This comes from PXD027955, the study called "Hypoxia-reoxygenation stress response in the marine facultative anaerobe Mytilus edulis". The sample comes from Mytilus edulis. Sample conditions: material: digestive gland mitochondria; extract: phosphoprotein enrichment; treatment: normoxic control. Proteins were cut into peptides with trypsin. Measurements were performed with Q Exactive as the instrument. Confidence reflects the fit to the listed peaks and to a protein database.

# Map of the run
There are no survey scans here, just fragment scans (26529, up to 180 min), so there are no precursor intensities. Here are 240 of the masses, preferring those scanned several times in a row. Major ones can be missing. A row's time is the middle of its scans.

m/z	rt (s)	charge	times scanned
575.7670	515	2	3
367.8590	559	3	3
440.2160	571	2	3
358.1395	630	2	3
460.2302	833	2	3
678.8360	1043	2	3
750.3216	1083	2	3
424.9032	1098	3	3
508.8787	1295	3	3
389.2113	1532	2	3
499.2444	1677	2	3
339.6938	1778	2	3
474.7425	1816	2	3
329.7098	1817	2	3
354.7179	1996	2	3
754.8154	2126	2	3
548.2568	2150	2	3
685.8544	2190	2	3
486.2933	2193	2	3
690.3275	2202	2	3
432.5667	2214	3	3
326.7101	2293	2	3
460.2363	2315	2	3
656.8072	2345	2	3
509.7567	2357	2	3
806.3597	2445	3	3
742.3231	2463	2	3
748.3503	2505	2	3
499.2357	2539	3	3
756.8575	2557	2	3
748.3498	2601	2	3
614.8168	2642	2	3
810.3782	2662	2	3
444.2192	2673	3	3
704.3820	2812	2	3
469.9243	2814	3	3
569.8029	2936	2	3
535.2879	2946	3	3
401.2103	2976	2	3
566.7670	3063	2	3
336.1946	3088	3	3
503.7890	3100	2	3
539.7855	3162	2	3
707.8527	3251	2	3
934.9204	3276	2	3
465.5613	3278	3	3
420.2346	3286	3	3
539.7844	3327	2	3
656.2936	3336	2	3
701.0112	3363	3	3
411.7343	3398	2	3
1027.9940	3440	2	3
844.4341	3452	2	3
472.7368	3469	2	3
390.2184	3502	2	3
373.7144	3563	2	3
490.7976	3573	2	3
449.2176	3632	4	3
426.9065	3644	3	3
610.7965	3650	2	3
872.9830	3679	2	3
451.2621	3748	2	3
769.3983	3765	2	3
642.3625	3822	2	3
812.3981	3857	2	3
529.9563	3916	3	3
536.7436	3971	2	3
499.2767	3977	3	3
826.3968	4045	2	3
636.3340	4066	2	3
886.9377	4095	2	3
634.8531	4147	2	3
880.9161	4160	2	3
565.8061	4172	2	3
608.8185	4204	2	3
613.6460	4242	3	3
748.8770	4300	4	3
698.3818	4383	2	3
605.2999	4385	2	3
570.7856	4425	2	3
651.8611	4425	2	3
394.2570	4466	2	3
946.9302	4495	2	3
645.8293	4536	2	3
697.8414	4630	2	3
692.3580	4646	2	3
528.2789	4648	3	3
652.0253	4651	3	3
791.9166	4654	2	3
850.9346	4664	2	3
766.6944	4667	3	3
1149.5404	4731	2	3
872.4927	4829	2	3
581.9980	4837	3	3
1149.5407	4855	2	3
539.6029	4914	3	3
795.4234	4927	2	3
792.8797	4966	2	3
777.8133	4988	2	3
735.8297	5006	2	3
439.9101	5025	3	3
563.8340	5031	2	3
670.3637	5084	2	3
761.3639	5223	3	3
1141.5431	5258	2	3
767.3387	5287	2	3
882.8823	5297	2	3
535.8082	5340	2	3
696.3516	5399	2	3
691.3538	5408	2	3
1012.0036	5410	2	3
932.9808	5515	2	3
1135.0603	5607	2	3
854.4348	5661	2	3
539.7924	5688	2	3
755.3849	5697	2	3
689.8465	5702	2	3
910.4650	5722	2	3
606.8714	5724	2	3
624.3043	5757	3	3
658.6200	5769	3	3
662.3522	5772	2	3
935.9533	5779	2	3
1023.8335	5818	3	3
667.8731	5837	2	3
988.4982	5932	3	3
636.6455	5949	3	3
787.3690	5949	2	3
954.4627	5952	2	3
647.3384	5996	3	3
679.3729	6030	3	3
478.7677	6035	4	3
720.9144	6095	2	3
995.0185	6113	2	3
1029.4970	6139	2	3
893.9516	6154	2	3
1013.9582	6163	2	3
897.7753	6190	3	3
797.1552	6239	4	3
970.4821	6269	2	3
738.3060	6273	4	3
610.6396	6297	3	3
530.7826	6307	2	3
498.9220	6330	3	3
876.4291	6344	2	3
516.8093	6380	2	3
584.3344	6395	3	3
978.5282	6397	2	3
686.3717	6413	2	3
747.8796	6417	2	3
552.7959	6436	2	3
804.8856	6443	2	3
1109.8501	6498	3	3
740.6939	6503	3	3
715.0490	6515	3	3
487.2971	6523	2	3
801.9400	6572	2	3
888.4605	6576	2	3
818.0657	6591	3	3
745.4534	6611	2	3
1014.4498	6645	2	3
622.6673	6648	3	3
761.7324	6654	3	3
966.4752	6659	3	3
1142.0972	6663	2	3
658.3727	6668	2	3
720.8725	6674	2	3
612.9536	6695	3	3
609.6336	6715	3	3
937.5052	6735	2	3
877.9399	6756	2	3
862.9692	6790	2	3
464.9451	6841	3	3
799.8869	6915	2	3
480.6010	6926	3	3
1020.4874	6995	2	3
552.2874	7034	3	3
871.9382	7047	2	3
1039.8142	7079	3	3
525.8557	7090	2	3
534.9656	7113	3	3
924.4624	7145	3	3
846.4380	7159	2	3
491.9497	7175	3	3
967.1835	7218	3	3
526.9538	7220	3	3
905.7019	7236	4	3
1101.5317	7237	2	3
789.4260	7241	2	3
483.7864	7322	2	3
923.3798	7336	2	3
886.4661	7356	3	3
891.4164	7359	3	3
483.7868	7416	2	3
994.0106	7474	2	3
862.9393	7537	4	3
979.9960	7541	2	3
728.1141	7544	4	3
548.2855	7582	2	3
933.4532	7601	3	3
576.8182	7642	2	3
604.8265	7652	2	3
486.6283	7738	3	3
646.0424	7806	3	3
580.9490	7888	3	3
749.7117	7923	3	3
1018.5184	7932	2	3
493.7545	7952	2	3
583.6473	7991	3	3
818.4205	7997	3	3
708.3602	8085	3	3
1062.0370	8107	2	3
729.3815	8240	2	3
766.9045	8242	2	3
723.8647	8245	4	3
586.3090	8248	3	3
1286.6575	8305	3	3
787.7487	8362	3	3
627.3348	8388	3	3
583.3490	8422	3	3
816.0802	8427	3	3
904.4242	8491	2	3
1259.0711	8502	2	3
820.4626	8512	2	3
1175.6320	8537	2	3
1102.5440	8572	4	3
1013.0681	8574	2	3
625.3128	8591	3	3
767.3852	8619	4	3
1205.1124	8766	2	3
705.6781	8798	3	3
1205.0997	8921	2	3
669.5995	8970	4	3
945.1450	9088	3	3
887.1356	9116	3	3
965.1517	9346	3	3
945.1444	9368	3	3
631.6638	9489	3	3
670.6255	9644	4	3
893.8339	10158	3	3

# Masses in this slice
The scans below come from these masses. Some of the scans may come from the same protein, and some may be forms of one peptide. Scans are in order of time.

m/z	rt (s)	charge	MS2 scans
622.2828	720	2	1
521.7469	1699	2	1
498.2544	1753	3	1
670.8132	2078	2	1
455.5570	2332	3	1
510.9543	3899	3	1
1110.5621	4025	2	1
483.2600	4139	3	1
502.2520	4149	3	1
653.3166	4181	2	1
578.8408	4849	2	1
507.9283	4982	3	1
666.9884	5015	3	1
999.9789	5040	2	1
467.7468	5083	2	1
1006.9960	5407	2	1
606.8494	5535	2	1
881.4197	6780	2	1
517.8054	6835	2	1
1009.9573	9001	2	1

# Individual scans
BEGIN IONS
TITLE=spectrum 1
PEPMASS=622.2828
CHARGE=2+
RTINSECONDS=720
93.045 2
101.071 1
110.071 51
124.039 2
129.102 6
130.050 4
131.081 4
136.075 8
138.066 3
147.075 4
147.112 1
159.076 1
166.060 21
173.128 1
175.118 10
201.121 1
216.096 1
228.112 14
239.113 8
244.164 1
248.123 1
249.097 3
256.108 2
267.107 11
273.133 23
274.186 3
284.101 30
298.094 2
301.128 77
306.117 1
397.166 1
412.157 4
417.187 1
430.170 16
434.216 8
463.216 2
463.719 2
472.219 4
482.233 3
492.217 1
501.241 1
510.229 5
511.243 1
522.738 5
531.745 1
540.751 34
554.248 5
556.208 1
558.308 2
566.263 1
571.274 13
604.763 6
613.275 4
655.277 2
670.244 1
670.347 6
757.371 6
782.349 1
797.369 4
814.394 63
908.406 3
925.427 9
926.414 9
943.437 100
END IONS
Likeliest peptide: YHEGSVHC[Carbamidomethyl]VR
Confidence in the match: 99%
Fragment matches:
110.071	imm(H)
136.075	imm(Y)
175.118	y1
239.113	int. HE-CO
249.097	int. HE-H2O
267.107	int. HE
273.133	a2
274.186	y2
298.094	int. HC[Carbamidomethyl]
301.128	b2
397.166	int. VHC[Carbamidomethyl]
412.157	b3-H2O
417.187	y3-NH3
430.170	b3
434.216	y3
463.216	y8-H2O++
463.719	y8-H2O++ isotope
472.219	y8++
531.745	y9-H2O++
540.751	y9++
554.248	y4-NH3
556.208	b5-H2O
571.274	y4
613.275	precursor-H2O++
655.277	b6-H2O
670.347	y5
757.371	y6
797.369	y7-NH3
814.394	y7
925.427	y8-H2O
926.414	y8-NH3
943.437	y8

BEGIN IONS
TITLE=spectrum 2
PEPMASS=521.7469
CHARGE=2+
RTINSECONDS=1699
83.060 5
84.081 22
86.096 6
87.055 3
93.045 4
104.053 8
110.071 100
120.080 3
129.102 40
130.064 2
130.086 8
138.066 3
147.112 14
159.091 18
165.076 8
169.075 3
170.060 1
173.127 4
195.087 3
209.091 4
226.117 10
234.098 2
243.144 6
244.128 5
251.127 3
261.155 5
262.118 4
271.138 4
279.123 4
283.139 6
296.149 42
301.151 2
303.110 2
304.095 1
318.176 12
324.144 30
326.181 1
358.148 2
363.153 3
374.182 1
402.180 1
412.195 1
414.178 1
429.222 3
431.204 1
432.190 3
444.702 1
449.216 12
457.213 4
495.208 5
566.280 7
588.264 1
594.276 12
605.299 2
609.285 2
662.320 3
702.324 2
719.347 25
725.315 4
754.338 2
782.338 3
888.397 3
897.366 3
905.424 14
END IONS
Likeliest peptide: HWGGGVMGNK
Confidence in the match: 99%
Fragment matches:
84.081	imm(K-NH3)
87.055	imm(N)
104.053	imm(M)
110.071	imm(H)
129.102	y1-H2O
130.086	y1-NH3
147.112	y1
159.091	imm(W)
243.144	y2-H2O
244.128	y2-NH3
261.155	y2
271.138	int. GGGV
296.149	a2
301.151	y3-NH3
303.110	int. MGN
318.176	y3
324.144	b2
358.148	int. WGGG
363.153	b3-H2O
402.180	int. VMGN
431.204	y4-H2O
432.190	y4-NH3
444.702	y9-NH3++
449.216	y4
495.208	b5
566.280	a6
594.276	b6
605.299	y6
662.320	y7
702.324	y8-NH3
719.347	y8
725.315	b7
754.338	a8
782.338	b8
888.397	y9-NH3
905.424	y9

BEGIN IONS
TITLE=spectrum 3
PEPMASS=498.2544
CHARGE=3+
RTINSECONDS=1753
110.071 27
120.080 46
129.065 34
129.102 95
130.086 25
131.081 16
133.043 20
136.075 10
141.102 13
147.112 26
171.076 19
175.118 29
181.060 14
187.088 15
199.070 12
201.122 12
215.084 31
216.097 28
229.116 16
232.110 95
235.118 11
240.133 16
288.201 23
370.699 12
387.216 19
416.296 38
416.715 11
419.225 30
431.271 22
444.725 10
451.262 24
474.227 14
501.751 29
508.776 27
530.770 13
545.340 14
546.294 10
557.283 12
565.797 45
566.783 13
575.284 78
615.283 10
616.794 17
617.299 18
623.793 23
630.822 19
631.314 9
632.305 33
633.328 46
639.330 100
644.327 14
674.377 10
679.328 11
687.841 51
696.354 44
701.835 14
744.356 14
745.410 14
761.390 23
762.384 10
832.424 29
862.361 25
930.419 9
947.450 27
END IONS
Likeliest peptide: TNFNDRAEEIRK
Confidence in the match: 99%
Fragment matches:
120.080	imm(F)
129.102	y1-H2O
130.086	y1-NH3
147.112	y1
199.070	b2-NH3
216.097	b2
416.296	y3
451.262	y7++
508.776	y8++
545.340	y4
557.283	y9-NH3++
565.797	y9++
630.822	y10-NH3++
639.330	y10++
674.377	y5
687.841	y11-NH3++
696.354	y11++
745.410	y6
Likely co-fragmented peptide: C[Carbamidomethyl]VGDLDAQSDKQR/3 at m/z 497.90, with y1 175.118, y3 431.271, y4 546.294, y5 633.328, y6 761.390, y7 832.424, y8 947.450

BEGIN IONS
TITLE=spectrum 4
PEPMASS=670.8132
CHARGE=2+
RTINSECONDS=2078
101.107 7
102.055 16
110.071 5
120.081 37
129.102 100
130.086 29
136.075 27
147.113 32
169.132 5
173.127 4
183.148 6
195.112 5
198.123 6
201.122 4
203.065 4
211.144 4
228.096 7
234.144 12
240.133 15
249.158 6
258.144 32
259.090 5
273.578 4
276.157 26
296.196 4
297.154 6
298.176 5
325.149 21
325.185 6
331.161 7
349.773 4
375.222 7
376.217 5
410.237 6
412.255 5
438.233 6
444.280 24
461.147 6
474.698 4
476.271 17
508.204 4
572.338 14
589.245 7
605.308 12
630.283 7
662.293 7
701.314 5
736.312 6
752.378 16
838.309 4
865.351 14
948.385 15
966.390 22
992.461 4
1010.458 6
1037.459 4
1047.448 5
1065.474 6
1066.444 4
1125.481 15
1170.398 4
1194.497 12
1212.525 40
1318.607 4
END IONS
Likeliest peptide: KSDEEFETVEK
Confidence in the match: 99%
Fragment matches:
101.107	a1
102.055	imm(E)
120.081	imm(F)
129.102	y1-H2O
130.086	y1-NH3
147.113	y1
173.127	int. TV-CO
198.123	b2-H2O
201.122	int. TV
203.065	int. SD
258.144	y2-H2O
259.090	int. EE
276.157	y2
331.161	b3
375.222	y3
461.147	int. SDEE
474.698	b8-H2O++
476.271	y4
589.245	b5
605.308	y5
662.293	precursor-NH3++
736.312	b6
752.378	y6
865.351	b7
948.385	b8-H2O
966.390	b8
992.461	y8-H2O
1010.458	y8
1047.448	b9-H2O
1065.474	b9
1125.481	y9
1194.497	b10
1212.525	y10

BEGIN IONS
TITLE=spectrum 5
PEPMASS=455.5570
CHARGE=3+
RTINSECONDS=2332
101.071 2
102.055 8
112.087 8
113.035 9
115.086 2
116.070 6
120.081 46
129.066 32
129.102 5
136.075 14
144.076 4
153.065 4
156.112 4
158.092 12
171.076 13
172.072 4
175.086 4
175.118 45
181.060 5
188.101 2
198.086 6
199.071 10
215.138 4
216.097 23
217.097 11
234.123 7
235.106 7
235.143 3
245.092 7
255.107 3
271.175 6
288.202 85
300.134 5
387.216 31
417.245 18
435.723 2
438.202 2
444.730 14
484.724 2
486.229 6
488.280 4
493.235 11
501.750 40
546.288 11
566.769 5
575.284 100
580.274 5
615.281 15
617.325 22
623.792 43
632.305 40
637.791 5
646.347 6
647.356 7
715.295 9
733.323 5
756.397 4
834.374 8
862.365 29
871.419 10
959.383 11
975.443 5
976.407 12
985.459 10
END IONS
Compared with scan 3, the neutral mass is about 128.09 Da lighter. Shared peaks include that scan's b2. Shifted by that mass, divided by the ion's charge: scan 3's y3 to 288.202 (y2 here), y4 to 417.245 (y3 here), y5 to 546.288 (y4 here), y6 to 617.325 (y5 here), y7++ to 387.216 (y6++ here).
Likeliest peptide: TNFNDRAEEIR
Confidence in the match: 99%
Fragment matches:
102.055	imm(E)
112.087	imm(R-NH3)
120.081	imm(F)
158.092	y1-NH3
175.118	y1
188.101	a2
198.086	b2-H2O
199.071	b2-NH3
216.097	b2
271.175	y2-NH3
288.202	y2
387.216	y6++
417.245	y3
435.723	y7-H2O++
444.730	y7++
486.229	int. RAEE
493.235	y8-NH3++
501.750	y8++
546.288	y4
566.769	y9-NH3++
575.284	y9++
617.325	y5
623.792	y10-NH3++
632.305	y10++
756.397	y6-NH3
871.419	y7-NH3
985.459	y8-NH3

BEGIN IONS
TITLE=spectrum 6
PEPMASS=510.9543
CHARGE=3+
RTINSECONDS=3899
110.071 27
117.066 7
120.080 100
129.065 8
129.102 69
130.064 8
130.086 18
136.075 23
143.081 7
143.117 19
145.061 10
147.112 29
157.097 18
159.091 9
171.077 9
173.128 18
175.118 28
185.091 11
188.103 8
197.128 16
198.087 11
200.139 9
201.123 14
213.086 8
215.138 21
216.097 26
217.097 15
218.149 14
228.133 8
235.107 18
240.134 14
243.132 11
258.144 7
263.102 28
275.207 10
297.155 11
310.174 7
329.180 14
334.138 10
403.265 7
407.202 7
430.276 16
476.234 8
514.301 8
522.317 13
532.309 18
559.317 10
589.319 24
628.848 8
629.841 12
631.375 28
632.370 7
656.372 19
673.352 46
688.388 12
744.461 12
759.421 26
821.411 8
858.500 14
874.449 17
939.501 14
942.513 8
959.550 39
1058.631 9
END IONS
Likeliest peptide: SGINTVTNLVEQKK
Confidence in the match: 99%
Fragment matches:
117.066	a2
129.102	y1-H2O
130.086	y1-NH3
145.061	b2
147.112	y1
240.134	b3-H2O
258.144	b3
275.207	y2
329.180	int. INT
403.265	y3
514.301	y4-H2O
532.309	y4
628.848	y11-NH3++
631.375	y5
673.352	b7
744.461	y6
858.500	y7
959.550	y8

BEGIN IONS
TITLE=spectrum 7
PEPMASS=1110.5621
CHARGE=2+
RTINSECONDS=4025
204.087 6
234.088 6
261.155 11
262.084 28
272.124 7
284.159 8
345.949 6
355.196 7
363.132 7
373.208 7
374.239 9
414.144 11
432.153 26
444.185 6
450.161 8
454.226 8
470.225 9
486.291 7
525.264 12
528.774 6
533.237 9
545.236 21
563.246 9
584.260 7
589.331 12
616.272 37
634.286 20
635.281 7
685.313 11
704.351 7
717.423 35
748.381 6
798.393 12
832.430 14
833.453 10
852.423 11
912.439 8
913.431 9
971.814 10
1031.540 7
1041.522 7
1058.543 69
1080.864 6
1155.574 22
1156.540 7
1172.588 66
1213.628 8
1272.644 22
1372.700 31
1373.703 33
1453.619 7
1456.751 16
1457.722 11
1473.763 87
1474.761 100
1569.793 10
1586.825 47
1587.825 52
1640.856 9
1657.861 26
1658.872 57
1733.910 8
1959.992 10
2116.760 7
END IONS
Likeliest peptide: TC[Carbamidomethyl]TSLAITTVNPEDKSQLNK
Confidence in the match: 99%
Fragment matches:
234.088	a2
261.155	y2
262.084	b2
363.132	b3
373.208	int. TSLA
374.239	y3
432.153	b4-H2O
450.161	b4
470.225	int. PEDK
545.236	b5-H2O
563.246	b5
589.331	y5
616.272	b6-H2O
634.286	b6
685.313	int. PEDKSQ
717.423	y6
1041.522	y9-NH3
1058.543	y9
1155.574	y10-NH3
1172.588	y10
1372.700	y12
1373.703	y12 isotope
1473.763	y13
1474.761	y13 isotope
1569.793	y14-NH3
1586.825	y14
1587.825	y14 isotope
1640.856	y15-NH3
1657.861	y15
1959.992	b18

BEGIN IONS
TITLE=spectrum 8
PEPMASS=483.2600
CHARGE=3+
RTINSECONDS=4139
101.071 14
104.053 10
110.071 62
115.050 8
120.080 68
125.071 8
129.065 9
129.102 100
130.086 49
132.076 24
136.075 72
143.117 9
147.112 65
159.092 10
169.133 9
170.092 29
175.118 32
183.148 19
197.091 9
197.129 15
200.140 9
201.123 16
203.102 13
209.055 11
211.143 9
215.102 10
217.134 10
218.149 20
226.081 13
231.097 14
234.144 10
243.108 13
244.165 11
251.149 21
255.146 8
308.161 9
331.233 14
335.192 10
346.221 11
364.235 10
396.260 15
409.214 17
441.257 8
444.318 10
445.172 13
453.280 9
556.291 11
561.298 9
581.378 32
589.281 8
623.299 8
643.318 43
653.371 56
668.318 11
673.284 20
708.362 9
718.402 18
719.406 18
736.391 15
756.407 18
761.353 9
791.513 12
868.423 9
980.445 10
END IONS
Likeliest peptide: NQQGDNPLHLLAK
Confidence in the match: 99%
Fragment matches:
101.071	imm(Q)
110.071	imm(H)
129.102	y1-H2O
130.086	y1-NH3
147.112	y1
200.140	y2-H2O
201.123	y2-NH3
218.149	y2
226.081	b2-NH3
243.108	b2
331.233	y3
364.235	int. LHL
396.260	y7++
444.318	y4
453.280	y8++
581.378	y5
791.513	y7

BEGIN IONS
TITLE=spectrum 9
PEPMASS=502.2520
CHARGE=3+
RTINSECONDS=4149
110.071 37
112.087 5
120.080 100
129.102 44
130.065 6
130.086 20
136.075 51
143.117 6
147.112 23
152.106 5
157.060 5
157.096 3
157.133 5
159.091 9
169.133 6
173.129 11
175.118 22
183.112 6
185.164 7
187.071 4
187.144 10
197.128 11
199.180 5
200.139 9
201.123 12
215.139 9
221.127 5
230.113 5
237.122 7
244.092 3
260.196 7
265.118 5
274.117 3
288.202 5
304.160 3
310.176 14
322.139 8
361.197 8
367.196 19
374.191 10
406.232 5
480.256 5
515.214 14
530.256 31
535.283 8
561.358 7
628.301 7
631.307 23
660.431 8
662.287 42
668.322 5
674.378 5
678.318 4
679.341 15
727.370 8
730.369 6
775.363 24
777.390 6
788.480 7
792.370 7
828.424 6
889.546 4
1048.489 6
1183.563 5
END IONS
Likeliest peptide: FGGRD[Methyl]DLVTYGYK
Confidence in the match: 30%
Could also be: FGGRDD[Methyl]LVTYGYK, probability 30%; FGGR[Methyl]DDLVTYGYK, probability 25%
Fragment matches (top candidate):
112.087	imm(R-NH3)
120.080	imm(F)
129.102	y1-H2O
130.086	y1-NH3
136.075	imm(Y)
147.112	y1
173.129	int. VT-CO
183.112	int. VT-H2O
201.123	int. VT
237.122	int. TY-CO
265.118	int. TY
310.176	y2
322.139	int. TYG
367.196	y3
530.256	y4
631.307	y5
662.287	b6
679.341	y12++
730.369	y6
775.363	b7

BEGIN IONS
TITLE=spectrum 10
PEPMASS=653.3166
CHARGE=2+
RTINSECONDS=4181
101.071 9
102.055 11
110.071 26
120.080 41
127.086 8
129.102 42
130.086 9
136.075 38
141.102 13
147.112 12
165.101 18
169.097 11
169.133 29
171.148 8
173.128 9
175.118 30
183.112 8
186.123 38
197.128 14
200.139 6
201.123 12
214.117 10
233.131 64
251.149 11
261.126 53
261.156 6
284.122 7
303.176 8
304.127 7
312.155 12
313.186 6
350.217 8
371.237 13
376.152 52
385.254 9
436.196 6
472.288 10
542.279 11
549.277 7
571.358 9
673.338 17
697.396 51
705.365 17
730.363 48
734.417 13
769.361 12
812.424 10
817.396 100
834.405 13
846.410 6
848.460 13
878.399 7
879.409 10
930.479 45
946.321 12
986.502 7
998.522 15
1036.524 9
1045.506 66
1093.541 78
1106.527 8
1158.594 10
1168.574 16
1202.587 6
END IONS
Likeliest peptide: M[Oxidation]LDISGPC[Carbamidomethyl]IQR
Confidence in the match: 99%
Fragment matches:
101.071	imm(Q)
175.118	y1
197.128	b2-CH4SO
233.131	a2
261.126	b2
303.176	y2
312.155	b3-CH4SO
376.152	b3
673.338	y5
730.363	y6
817.396	y7
930.479	y8
1045.506	y9
1158.594	y10

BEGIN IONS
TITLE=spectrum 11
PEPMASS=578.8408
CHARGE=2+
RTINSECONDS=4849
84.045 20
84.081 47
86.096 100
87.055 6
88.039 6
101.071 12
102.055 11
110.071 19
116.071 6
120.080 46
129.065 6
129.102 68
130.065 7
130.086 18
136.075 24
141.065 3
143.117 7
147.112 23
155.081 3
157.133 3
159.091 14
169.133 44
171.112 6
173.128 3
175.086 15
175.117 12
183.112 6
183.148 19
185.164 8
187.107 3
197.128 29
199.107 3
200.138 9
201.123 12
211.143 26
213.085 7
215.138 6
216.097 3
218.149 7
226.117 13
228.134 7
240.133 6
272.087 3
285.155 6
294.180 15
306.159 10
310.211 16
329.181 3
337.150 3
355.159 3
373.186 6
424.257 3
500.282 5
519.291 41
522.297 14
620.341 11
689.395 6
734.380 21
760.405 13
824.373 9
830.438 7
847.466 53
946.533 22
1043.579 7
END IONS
Likeliest peptide: LPVLNTPQFK
Confidence in the match: 99%
Fragment matches:
84.045	imm(Q-NH3)
84.081	imm(K-NH3)
86.096	imm(L/I)
87.055	imm(N)
101.071	imm(Q)
120.080	imm(F)
129.102	y1-H2O
130.086	y1-NH3
147.112	y1
169.133	int. PV-CO
171.112	int. TP-CO
183.148	a2
197.128	int. PV
199.107	int. TP
200.138	int. LN-CO
211.143	b2
216.097	int. NT
226.117	int. PQ
228.134	int. LN
294.180	y2
310.211	b3
329.181	int. LNT
373.186	int. PQF
424.257	int. PVLN
519.291	y4
522.297	y9++
620.341	y5
734.380	y6
830.438	y7-NH3
847.466	y7
946.533	y8
1043.579	y9

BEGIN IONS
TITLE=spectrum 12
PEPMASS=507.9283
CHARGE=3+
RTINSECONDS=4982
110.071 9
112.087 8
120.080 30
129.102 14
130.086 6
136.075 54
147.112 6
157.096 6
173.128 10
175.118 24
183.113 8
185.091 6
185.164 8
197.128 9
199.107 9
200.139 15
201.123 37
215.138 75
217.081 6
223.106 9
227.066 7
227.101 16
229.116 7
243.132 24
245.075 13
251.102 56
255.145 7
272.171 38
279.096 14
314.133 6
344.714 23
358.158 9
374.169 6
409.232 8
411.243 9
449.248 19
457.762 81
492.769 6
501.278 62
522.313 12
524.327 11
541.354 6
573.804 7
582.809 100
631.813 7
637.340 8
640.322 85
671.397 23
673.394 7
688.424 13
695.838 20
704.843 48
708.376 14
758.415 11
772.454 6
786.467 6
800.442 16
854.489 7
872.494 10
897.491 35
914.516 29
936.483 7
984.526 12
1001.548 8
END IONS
Likeliest peptide: LEDYSPEFLRPR
Confidence in the match: 99%
Fragment matches:
112.087	imm(R-NH3)
120.080	imm(F)
136.075	imm(Y)
157.096	int. SP-CO
175.118	y1
185.091	int. SP
199.107	int. PE-CO
215.138	a2
217.081	int. ED-CO
223.106	int. YS-CO
227.066	int. ED-H2O
227.101	int. PE
243.132	b2
245.075	int. ED
251.102	int. YS
255.145	y2-NH3
272.171	y2
279.096	int. DY
314.133	int. SPE
344.714	y5++
358.158	b3
374.169	int. PEF
409.232	y6++
411.243	y3-NH3
449.248	y7-NH3++
457.762	y7++
492.769	y8-NH3++
501.278	y8++
524.327	y4-NH3
541.354	y4
573.804	y9-H2O++
582.809	y9++
631.813	y10-NH3++
640.322	y10++
671.397	y5-NH3
688.424	y5
695.838	y11-H2O++
704.843	y11++
800.442	y6-NH3
897.491	y7-NH3
914.516	y7
984.526	y8-NH3
1001.548	y8

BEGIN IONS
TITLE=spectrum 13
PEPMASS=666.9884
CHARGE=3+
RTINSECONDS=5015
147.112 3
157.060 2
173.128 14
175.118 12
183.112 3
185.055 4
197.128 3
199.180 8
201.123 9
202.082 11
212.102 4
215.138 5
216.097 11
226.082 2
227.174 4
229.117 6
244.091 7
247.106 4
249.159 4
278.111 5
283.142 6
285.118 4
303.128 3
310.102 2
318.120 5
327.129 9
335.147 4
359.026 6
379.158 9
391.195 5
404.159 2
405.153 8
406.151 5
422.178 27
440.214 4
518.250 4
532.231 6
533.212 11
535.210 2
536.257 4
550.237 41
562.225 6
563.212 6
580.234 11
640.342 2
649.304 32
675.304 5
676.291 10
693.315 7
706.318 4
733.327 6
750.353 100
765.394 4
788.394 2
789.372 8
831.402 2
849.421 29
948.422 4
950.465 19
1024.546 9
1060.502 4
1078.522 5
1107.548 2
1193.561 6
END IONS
Likeliest peptide: SNTNYLLDQTVTVQSC[Carbamidomethyl]R
Confidence in the match: 99%
Fragment matches:
173.128	int. TV-CO
175.118	y1
183.112	int. TV-H2O
185.055	b2-NH3
199.180	int. LL-CO
201.123	int. TV
202.082	b2
216.097	int. NT
227.174	int. LL
229.117	int. LD
244.091	int. DQ
278.111	int. NY
285.118	b3-H2O
303.128	b3
318.120	y2-NH3
335.147	y2
379.158	int. TNY
391.195	int. NYL
405.153	y3-NH3
422.178	y3
532.231	y4-H2O
533.212	y4-NH3
550.237	y4
562.225	b5-H2O
563.212	b5-NH3
580.234	b5
649.304	y5
675.304	b6-H2O
676.291	b6-NH3
693.315	b6
733.327	y6-NH3
750.353	y6
788.394	b7-H2O
789.372	b7-NH3
831.402	y7-H2O
849.421	y7
950.465	y8
1078.522	y9
1193.561	y10

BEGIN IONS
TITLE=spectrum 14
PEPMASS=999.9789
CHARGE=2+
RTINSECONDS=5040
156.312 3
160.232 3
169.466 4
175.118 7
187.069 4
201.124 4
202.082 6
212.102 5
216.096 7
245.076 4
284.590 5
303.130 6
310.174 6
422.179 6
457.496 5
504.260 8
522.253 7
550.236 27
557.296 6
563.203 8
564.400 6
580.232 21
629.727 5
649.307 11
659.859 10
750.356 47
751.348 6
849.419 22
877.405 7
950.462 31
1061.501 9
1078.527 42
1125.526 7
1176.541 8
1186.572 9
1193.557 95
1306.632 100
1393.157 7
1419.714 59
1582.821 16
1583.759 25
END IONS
The same neutral mass as scan 13, at another charge and at about the same time. The peaks in common include scan 13's y3, y4, y5, y6, y7, y8, y9 and y10.
Likeliest peptide: SNTNYLLDQTVTVQSC[Carbamidomethyl]R
Confidence in the match: 99%
Fragment matches:
175.118	y1
201.124	int. TV
202.082	b2
216.096	int. NT
303.130	b3
422.179	y3
550.236	y4
563.203	b5-NH3
580.232	b5
649.307	y5
750.356	y6
849.419	y7
950.462	y8
1061.501	y9-NH3
1078.527	y9
1176.541	y10-NH3
1193.557	y10
1306.632	y11
1419.714	y12

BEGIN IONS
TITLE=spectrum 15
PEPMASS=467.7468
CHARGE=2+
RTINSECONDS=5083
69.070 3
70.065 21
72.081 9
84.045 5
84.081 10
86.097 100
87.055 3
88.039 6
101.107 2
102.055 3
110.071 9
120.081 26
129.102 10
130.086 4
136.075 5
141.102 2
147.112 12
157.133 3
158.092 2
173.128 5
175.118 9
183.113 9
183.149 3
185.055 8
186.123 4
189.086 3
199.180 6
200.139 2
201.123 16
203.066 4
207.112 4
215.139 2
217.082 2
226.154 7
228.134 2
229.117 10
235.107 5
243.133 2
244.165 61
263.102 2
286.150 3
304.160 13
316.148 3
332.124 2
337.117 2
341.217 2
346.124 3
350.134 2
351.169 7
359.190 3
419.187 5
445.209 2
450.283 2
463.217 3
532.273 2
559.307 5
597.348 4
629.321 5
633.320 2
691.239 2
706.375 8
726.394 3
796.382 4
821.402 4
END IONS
Likeliest peptide: LDFSIDPK
Confidence in the match: 99%
Fragment matches:
70.065	imm(P)
84.081	imm(K-NH3)
86.097	imm(L/I)
88.039	imm(D)
101.107	imm(K)
120.081	imm(F)
129.102	y1-H2O
130.086	y1-NH3
147.112	y1
201.123	a2
207.112	int. FS-CO
226.154	y2-H2O
229.117	b2
235.107	int. FS
244.165	y2
263.102	int. DF
316.148	int. SID
332.124	int. DFS-H2O
350.134	int. DFS
359.190	y3
445.209	b4-H2O
463.217	b4
559.307	y5
706.375	y6
821.402	y7

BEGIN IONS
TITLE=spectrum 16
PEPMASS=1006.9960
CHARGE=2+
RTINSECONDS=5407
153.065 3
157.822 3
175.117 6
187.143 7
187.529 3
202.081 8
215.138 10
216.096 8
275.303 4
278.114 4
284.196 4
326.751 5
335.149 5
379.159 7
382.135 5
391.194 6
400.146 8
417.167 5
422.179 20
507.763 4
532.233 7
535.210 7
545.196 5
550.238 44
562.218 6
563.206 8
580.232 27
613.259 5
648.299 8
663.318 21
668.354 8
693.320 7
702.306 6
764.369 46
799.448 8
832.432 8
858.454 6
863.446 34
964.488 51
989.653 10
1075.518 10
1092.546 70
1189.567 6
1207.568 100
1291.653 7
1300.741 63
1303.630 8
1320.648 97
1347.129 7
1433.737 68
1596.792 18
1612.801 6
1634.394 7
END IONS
Likeliest peptide: SNTNYLLDQTVTVQSC[Propionamide]R
Confidence in the match: 35%
Fragment matches:
175.117	y1
202.081	b2
216.096	int. NT
278.114	int. NY
379.159	int. TNY
391.194	int. NYL
400.146	b4-NH3
417.167	b4
562.218	b5-H2O
563.206	b5-NH3
580.232	b5
663.318	y5
693.320	b6
764.369	y6
863.446	y7
964.488	y8
1075.518	y9-NH3
1092.546	y9
1189.567	y10-H2O
1207.568	y10
1303.630	y11-NH3
1320.648	y11
1433.737	y12
1596.792	y13

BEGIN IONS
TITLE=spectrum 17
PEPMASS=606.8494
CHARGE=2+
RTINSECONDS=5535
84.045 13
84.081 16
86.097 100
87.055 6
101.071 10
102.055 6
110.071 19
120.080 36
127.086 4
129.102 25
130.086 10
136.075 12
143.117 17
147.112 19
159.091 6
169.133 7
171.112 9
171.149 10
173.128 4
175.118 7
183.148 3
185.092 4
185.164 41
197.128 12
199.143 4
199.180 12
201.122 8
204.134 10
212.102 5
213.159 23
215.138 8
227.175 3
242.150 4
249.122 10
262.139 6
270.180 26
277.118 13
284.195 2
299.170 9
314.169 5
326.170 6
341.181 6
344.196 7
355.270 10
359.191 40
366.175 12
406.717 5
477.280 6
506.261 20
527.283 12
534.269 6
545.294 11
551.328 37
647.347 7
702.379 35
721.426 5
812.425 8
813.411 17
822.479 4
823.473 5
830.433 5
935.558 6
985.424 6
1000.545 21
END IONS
Likeliest peptide: VLGIQPVFPDK
Confidence in the match: 90%
Fragment matches:
84.045	imm(Q-NH3)
84.081	imm(K-NH3)
86.097	imm(L/I)
101.071	imm(Q)
120.080	imm(F)
129.102	y1-H2O
130.086	y1-NH3
143.117	int. LG-CO
147.112	y1
169.133	int. PV-CO
171.112	int. LG
185.164	a2
197.128	int. PV
213.159	b2
242.150	int. IQ
262.139	y2
270.180	b3
284.195	int. LGI
299.170	int. GIQ
341.181	y3-H2O
344.196	int. PVF
359.191	y3
406.717	y7-H2O++
506.261	y4
702.379	y6
812.425	y7-H2O
813.411	y7-NH3
830.433	y7
1000.545	y9

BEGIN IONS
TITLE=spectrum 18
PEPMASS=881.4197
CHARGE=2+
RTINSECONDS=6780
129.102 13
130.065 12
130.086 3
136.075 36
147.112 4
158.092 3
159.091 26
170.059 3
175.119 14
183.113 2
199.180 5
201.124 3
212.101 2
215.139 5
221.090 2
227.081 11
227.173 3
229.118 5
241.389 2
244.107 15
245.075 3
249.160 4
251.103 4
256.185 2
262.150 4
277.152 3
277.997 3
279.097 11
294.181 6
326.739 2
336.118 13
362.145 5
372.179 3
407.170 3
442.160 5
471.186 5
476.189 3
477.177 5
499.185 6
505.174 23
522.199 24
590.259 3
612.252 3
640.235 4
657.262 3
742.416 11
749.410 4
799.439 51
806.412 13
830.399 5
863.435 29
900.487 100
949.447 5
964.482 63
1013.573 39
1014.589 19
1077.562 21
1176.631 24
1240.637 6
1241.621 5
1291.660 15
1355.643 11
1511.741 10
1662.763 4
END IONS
Likeliest peptide: WGYDYITGGGGM[Oxidation]LLSR
Confidence in the match: 99%
Fragment matches:
136.075	imm(Y)
158.092	y1-NH3
159.091	imm(W)
175.119	y1
244.107	b2
262.150	y2
336.118	int. GYD
407.170	b3
442.160	int. YDY
522.199	b4
742.416	y8-CH4SO
749.410	y7
799.439	y9-CH4SO
806.412	y8
863.435	y9
900.487	y10-CH4SO
964.482	y10
1013.573	y11-CH4SO
1077.562	y11
1176.631	y12-CH4SO
1240.637	y12
1291.660	y13-CH4SO
1355.643	y13
1511.741	y15-CH4SO

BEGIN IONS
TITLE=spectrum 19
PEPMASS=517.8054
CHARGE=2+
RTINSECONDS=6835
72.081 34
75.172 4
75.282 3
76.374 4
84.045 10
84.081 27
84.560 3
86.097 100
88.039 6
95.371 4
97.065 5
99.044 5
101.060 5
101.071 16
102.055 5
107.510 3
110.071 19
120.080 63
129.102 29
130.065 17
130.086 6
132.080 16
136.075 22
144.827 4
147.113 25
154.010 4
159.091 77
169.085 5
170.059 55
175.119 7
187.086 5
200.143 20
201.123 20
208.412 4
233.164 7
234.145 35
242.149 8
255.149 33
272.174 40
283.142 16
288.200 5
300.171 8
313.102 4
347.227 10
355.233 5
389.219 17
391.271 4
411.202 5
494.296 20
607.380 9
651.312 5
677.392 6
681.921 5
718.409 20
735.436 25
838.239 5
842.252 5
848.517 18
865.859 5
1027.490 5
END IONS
Likeliest peptide: WLQLFLSK
Confidence in the match: 99%
Fragment matches:
84.045	imm(Q-NH3)
84.081	imm(K-NH3)
86.097	imm(L/I)
101.071	imm(Q)
120.080	imm(F)
129.102	y1-H2O
130.086	y1-NH3
147.113	y1
159.091	imm(W)
201.123	int. LS
234.145	y2
242.149	int. LQ
272.174	a2
300.171	b2
347.227	y3
355.233	int. LQL
389.219	int. QLF
411.202	b3-NH3
494.296	y4
607.380	y5
718.409	y6-NH3
735.436	y6
848.517	y7

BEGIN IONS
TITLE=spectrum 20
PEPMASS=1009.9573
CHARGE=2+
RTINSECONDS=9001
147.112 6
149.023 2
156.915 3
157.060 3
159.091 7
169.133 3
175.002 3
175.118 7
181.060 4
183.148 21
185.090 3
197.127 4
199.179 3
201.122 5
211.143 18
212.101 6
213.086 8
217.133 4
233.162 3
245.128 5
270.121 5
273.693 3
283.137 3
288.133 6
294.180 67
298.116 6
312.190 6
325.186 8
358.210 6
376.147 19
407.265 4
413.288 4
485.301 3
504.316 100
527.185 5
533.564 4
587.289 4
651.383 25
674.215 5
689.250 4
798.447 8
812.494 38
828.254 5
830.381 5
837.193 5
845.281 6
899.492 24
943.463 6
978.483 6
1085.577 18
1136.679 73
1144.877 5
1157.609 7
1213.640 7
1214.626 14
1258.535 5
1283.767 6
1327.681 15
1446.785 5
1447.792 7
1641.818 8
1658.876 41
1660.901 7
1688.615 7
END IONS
Likeliest peptide: EWDNM[Oxidation]NGAWTFFPIFK
Confidence in the match: 99%
Fragment matches:
147.112	y1
159.091	imm(W)
183.148	int. PI-CO
211.143	int. PI
217.133	int. FP-CO
245.128	int. FP
288.133	a2
294.180	y2
298.116	b2-H2O
358.210	int. FPI
407.265	y3
504.316	y4
527.185	b4-H2O
651.383	y5
674.215	b5-H2O
798.447	y6
845.281	b7-H2O
899.492	y7
1085.577	y8
1213.640	y10
1327.681	y11

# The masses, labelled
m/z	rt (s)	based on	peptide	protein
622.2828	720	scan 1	YHEGSVHC[Carbamidomethyl]VR	Uncharacterized protein (A0A8S3TN38)
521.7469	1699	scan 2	HWGGGVMGNK	60S ribosomal protein L7a (A0A8S3V1V0)
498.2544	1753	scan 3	TNFNDRAEEIRK	60S ribosomal protein L7a (A0A8S3V1V0)
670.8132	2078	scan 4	KSDEEFETVEK	PARP (A0A8S3S6V7)
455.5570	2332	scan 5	TNFNDRAEEIR	60S ribosomal protein L7a (A0A8S3V1V0)
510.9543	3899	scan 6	SGINTVTNLVEQKK	60S ribosomal protein L7a (A0A8S3V1V0)
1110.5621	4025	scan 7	TC[Carbamidomethyl]TSLAITTVNPEDKSQLNK	60S ribosomal protein L7a (A0A8S3V1V0)
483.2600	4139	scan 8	NQQGDNPLHLLAK	PARP (A0A8S3S6V7)
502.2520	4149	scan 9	FGGRD[Methyl]DLVTYGYK (site uncertain)	Uncharacterized protein (A0A8S3TN38)
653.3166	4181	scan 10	M[Oxidation]LDISGPC[Carbamidomethyl]IQR	Uncharacterized protein (A0A8S3TN38)
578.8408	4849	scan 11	LPVLNTPQFK	COP9 signalosome complex subunit 6 (A0A8S3T1L2)
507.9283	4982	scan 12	LEDYSPEFLRPR	B3GALTL (A0A8S3TAM0)
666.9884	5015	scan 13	SNTNYLLDQTVTVQSC[Carbamidomethyl]R	Uncharacterized protein (A0A8S3TN38)
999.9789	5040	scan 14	SNTNYLLDQTVTVQSC[Carbamidomethyl]R	Uncharacterized protein (A0A8S3TN38)
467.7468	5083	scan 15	LDFSIDPK	B3GALTL (A0A8S3TAM0)
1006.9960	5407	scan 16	SNTNYLLDQTVTVQSC[Propionamide]R (only a guess)	Uncharacterized protein (A0A8S3TN38), if the peptide is right
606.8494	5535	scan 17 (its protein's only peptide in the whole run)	VLGIQPVFPDK	Peroxisome biogenesis factor 2 (A0A8S3V8V6) (rests on one peptide)
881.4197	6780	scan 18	WGYDYITGGGGM[Oxidation]LLSR	B3GALTL (A0A8S3TAM0)
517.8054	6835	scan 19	WLQLFLSK	PARP (A0A8S3S6V7)
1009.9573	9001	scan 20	EWDNM[Oxidation]NGAWTFFPIFK	B3GALTL (A0A8S3TAM0)

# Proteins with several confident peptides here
- Scans 1, 9, 10, 13 and 14: 4 peptides of Uncharacterized protein (MEDL_47722, A0A8S3TN38). These scans cover residues 298-308, 319-331, 477-486 and 880-896 of its 1950 residues. Scan 16 may belong here too.
- Scans 2, 3, 5, 6 and 7: 5 peptides of 60S ribosomal protein L7a (MEDL_62980, A0A8S3V1V0). These scans cover residues 138-151, 198-217 and 224-245 of its 266 residues.
- Scans 4, 8 and 19: 3 peptides of PARP (MEDL_31155, A0A8S3S6V7). These scans cover residues 1032-1044, 1698-1705 and 1905-1915 of its 2264 residues.
- Scans 12, 15, 18 and 20: 4 peptides of B3GALTL (MEDL_43662, A0A8S3TAM0). These scans cover residues 88-103, 204-211, 370-385 and 432-443 of its 480 residues.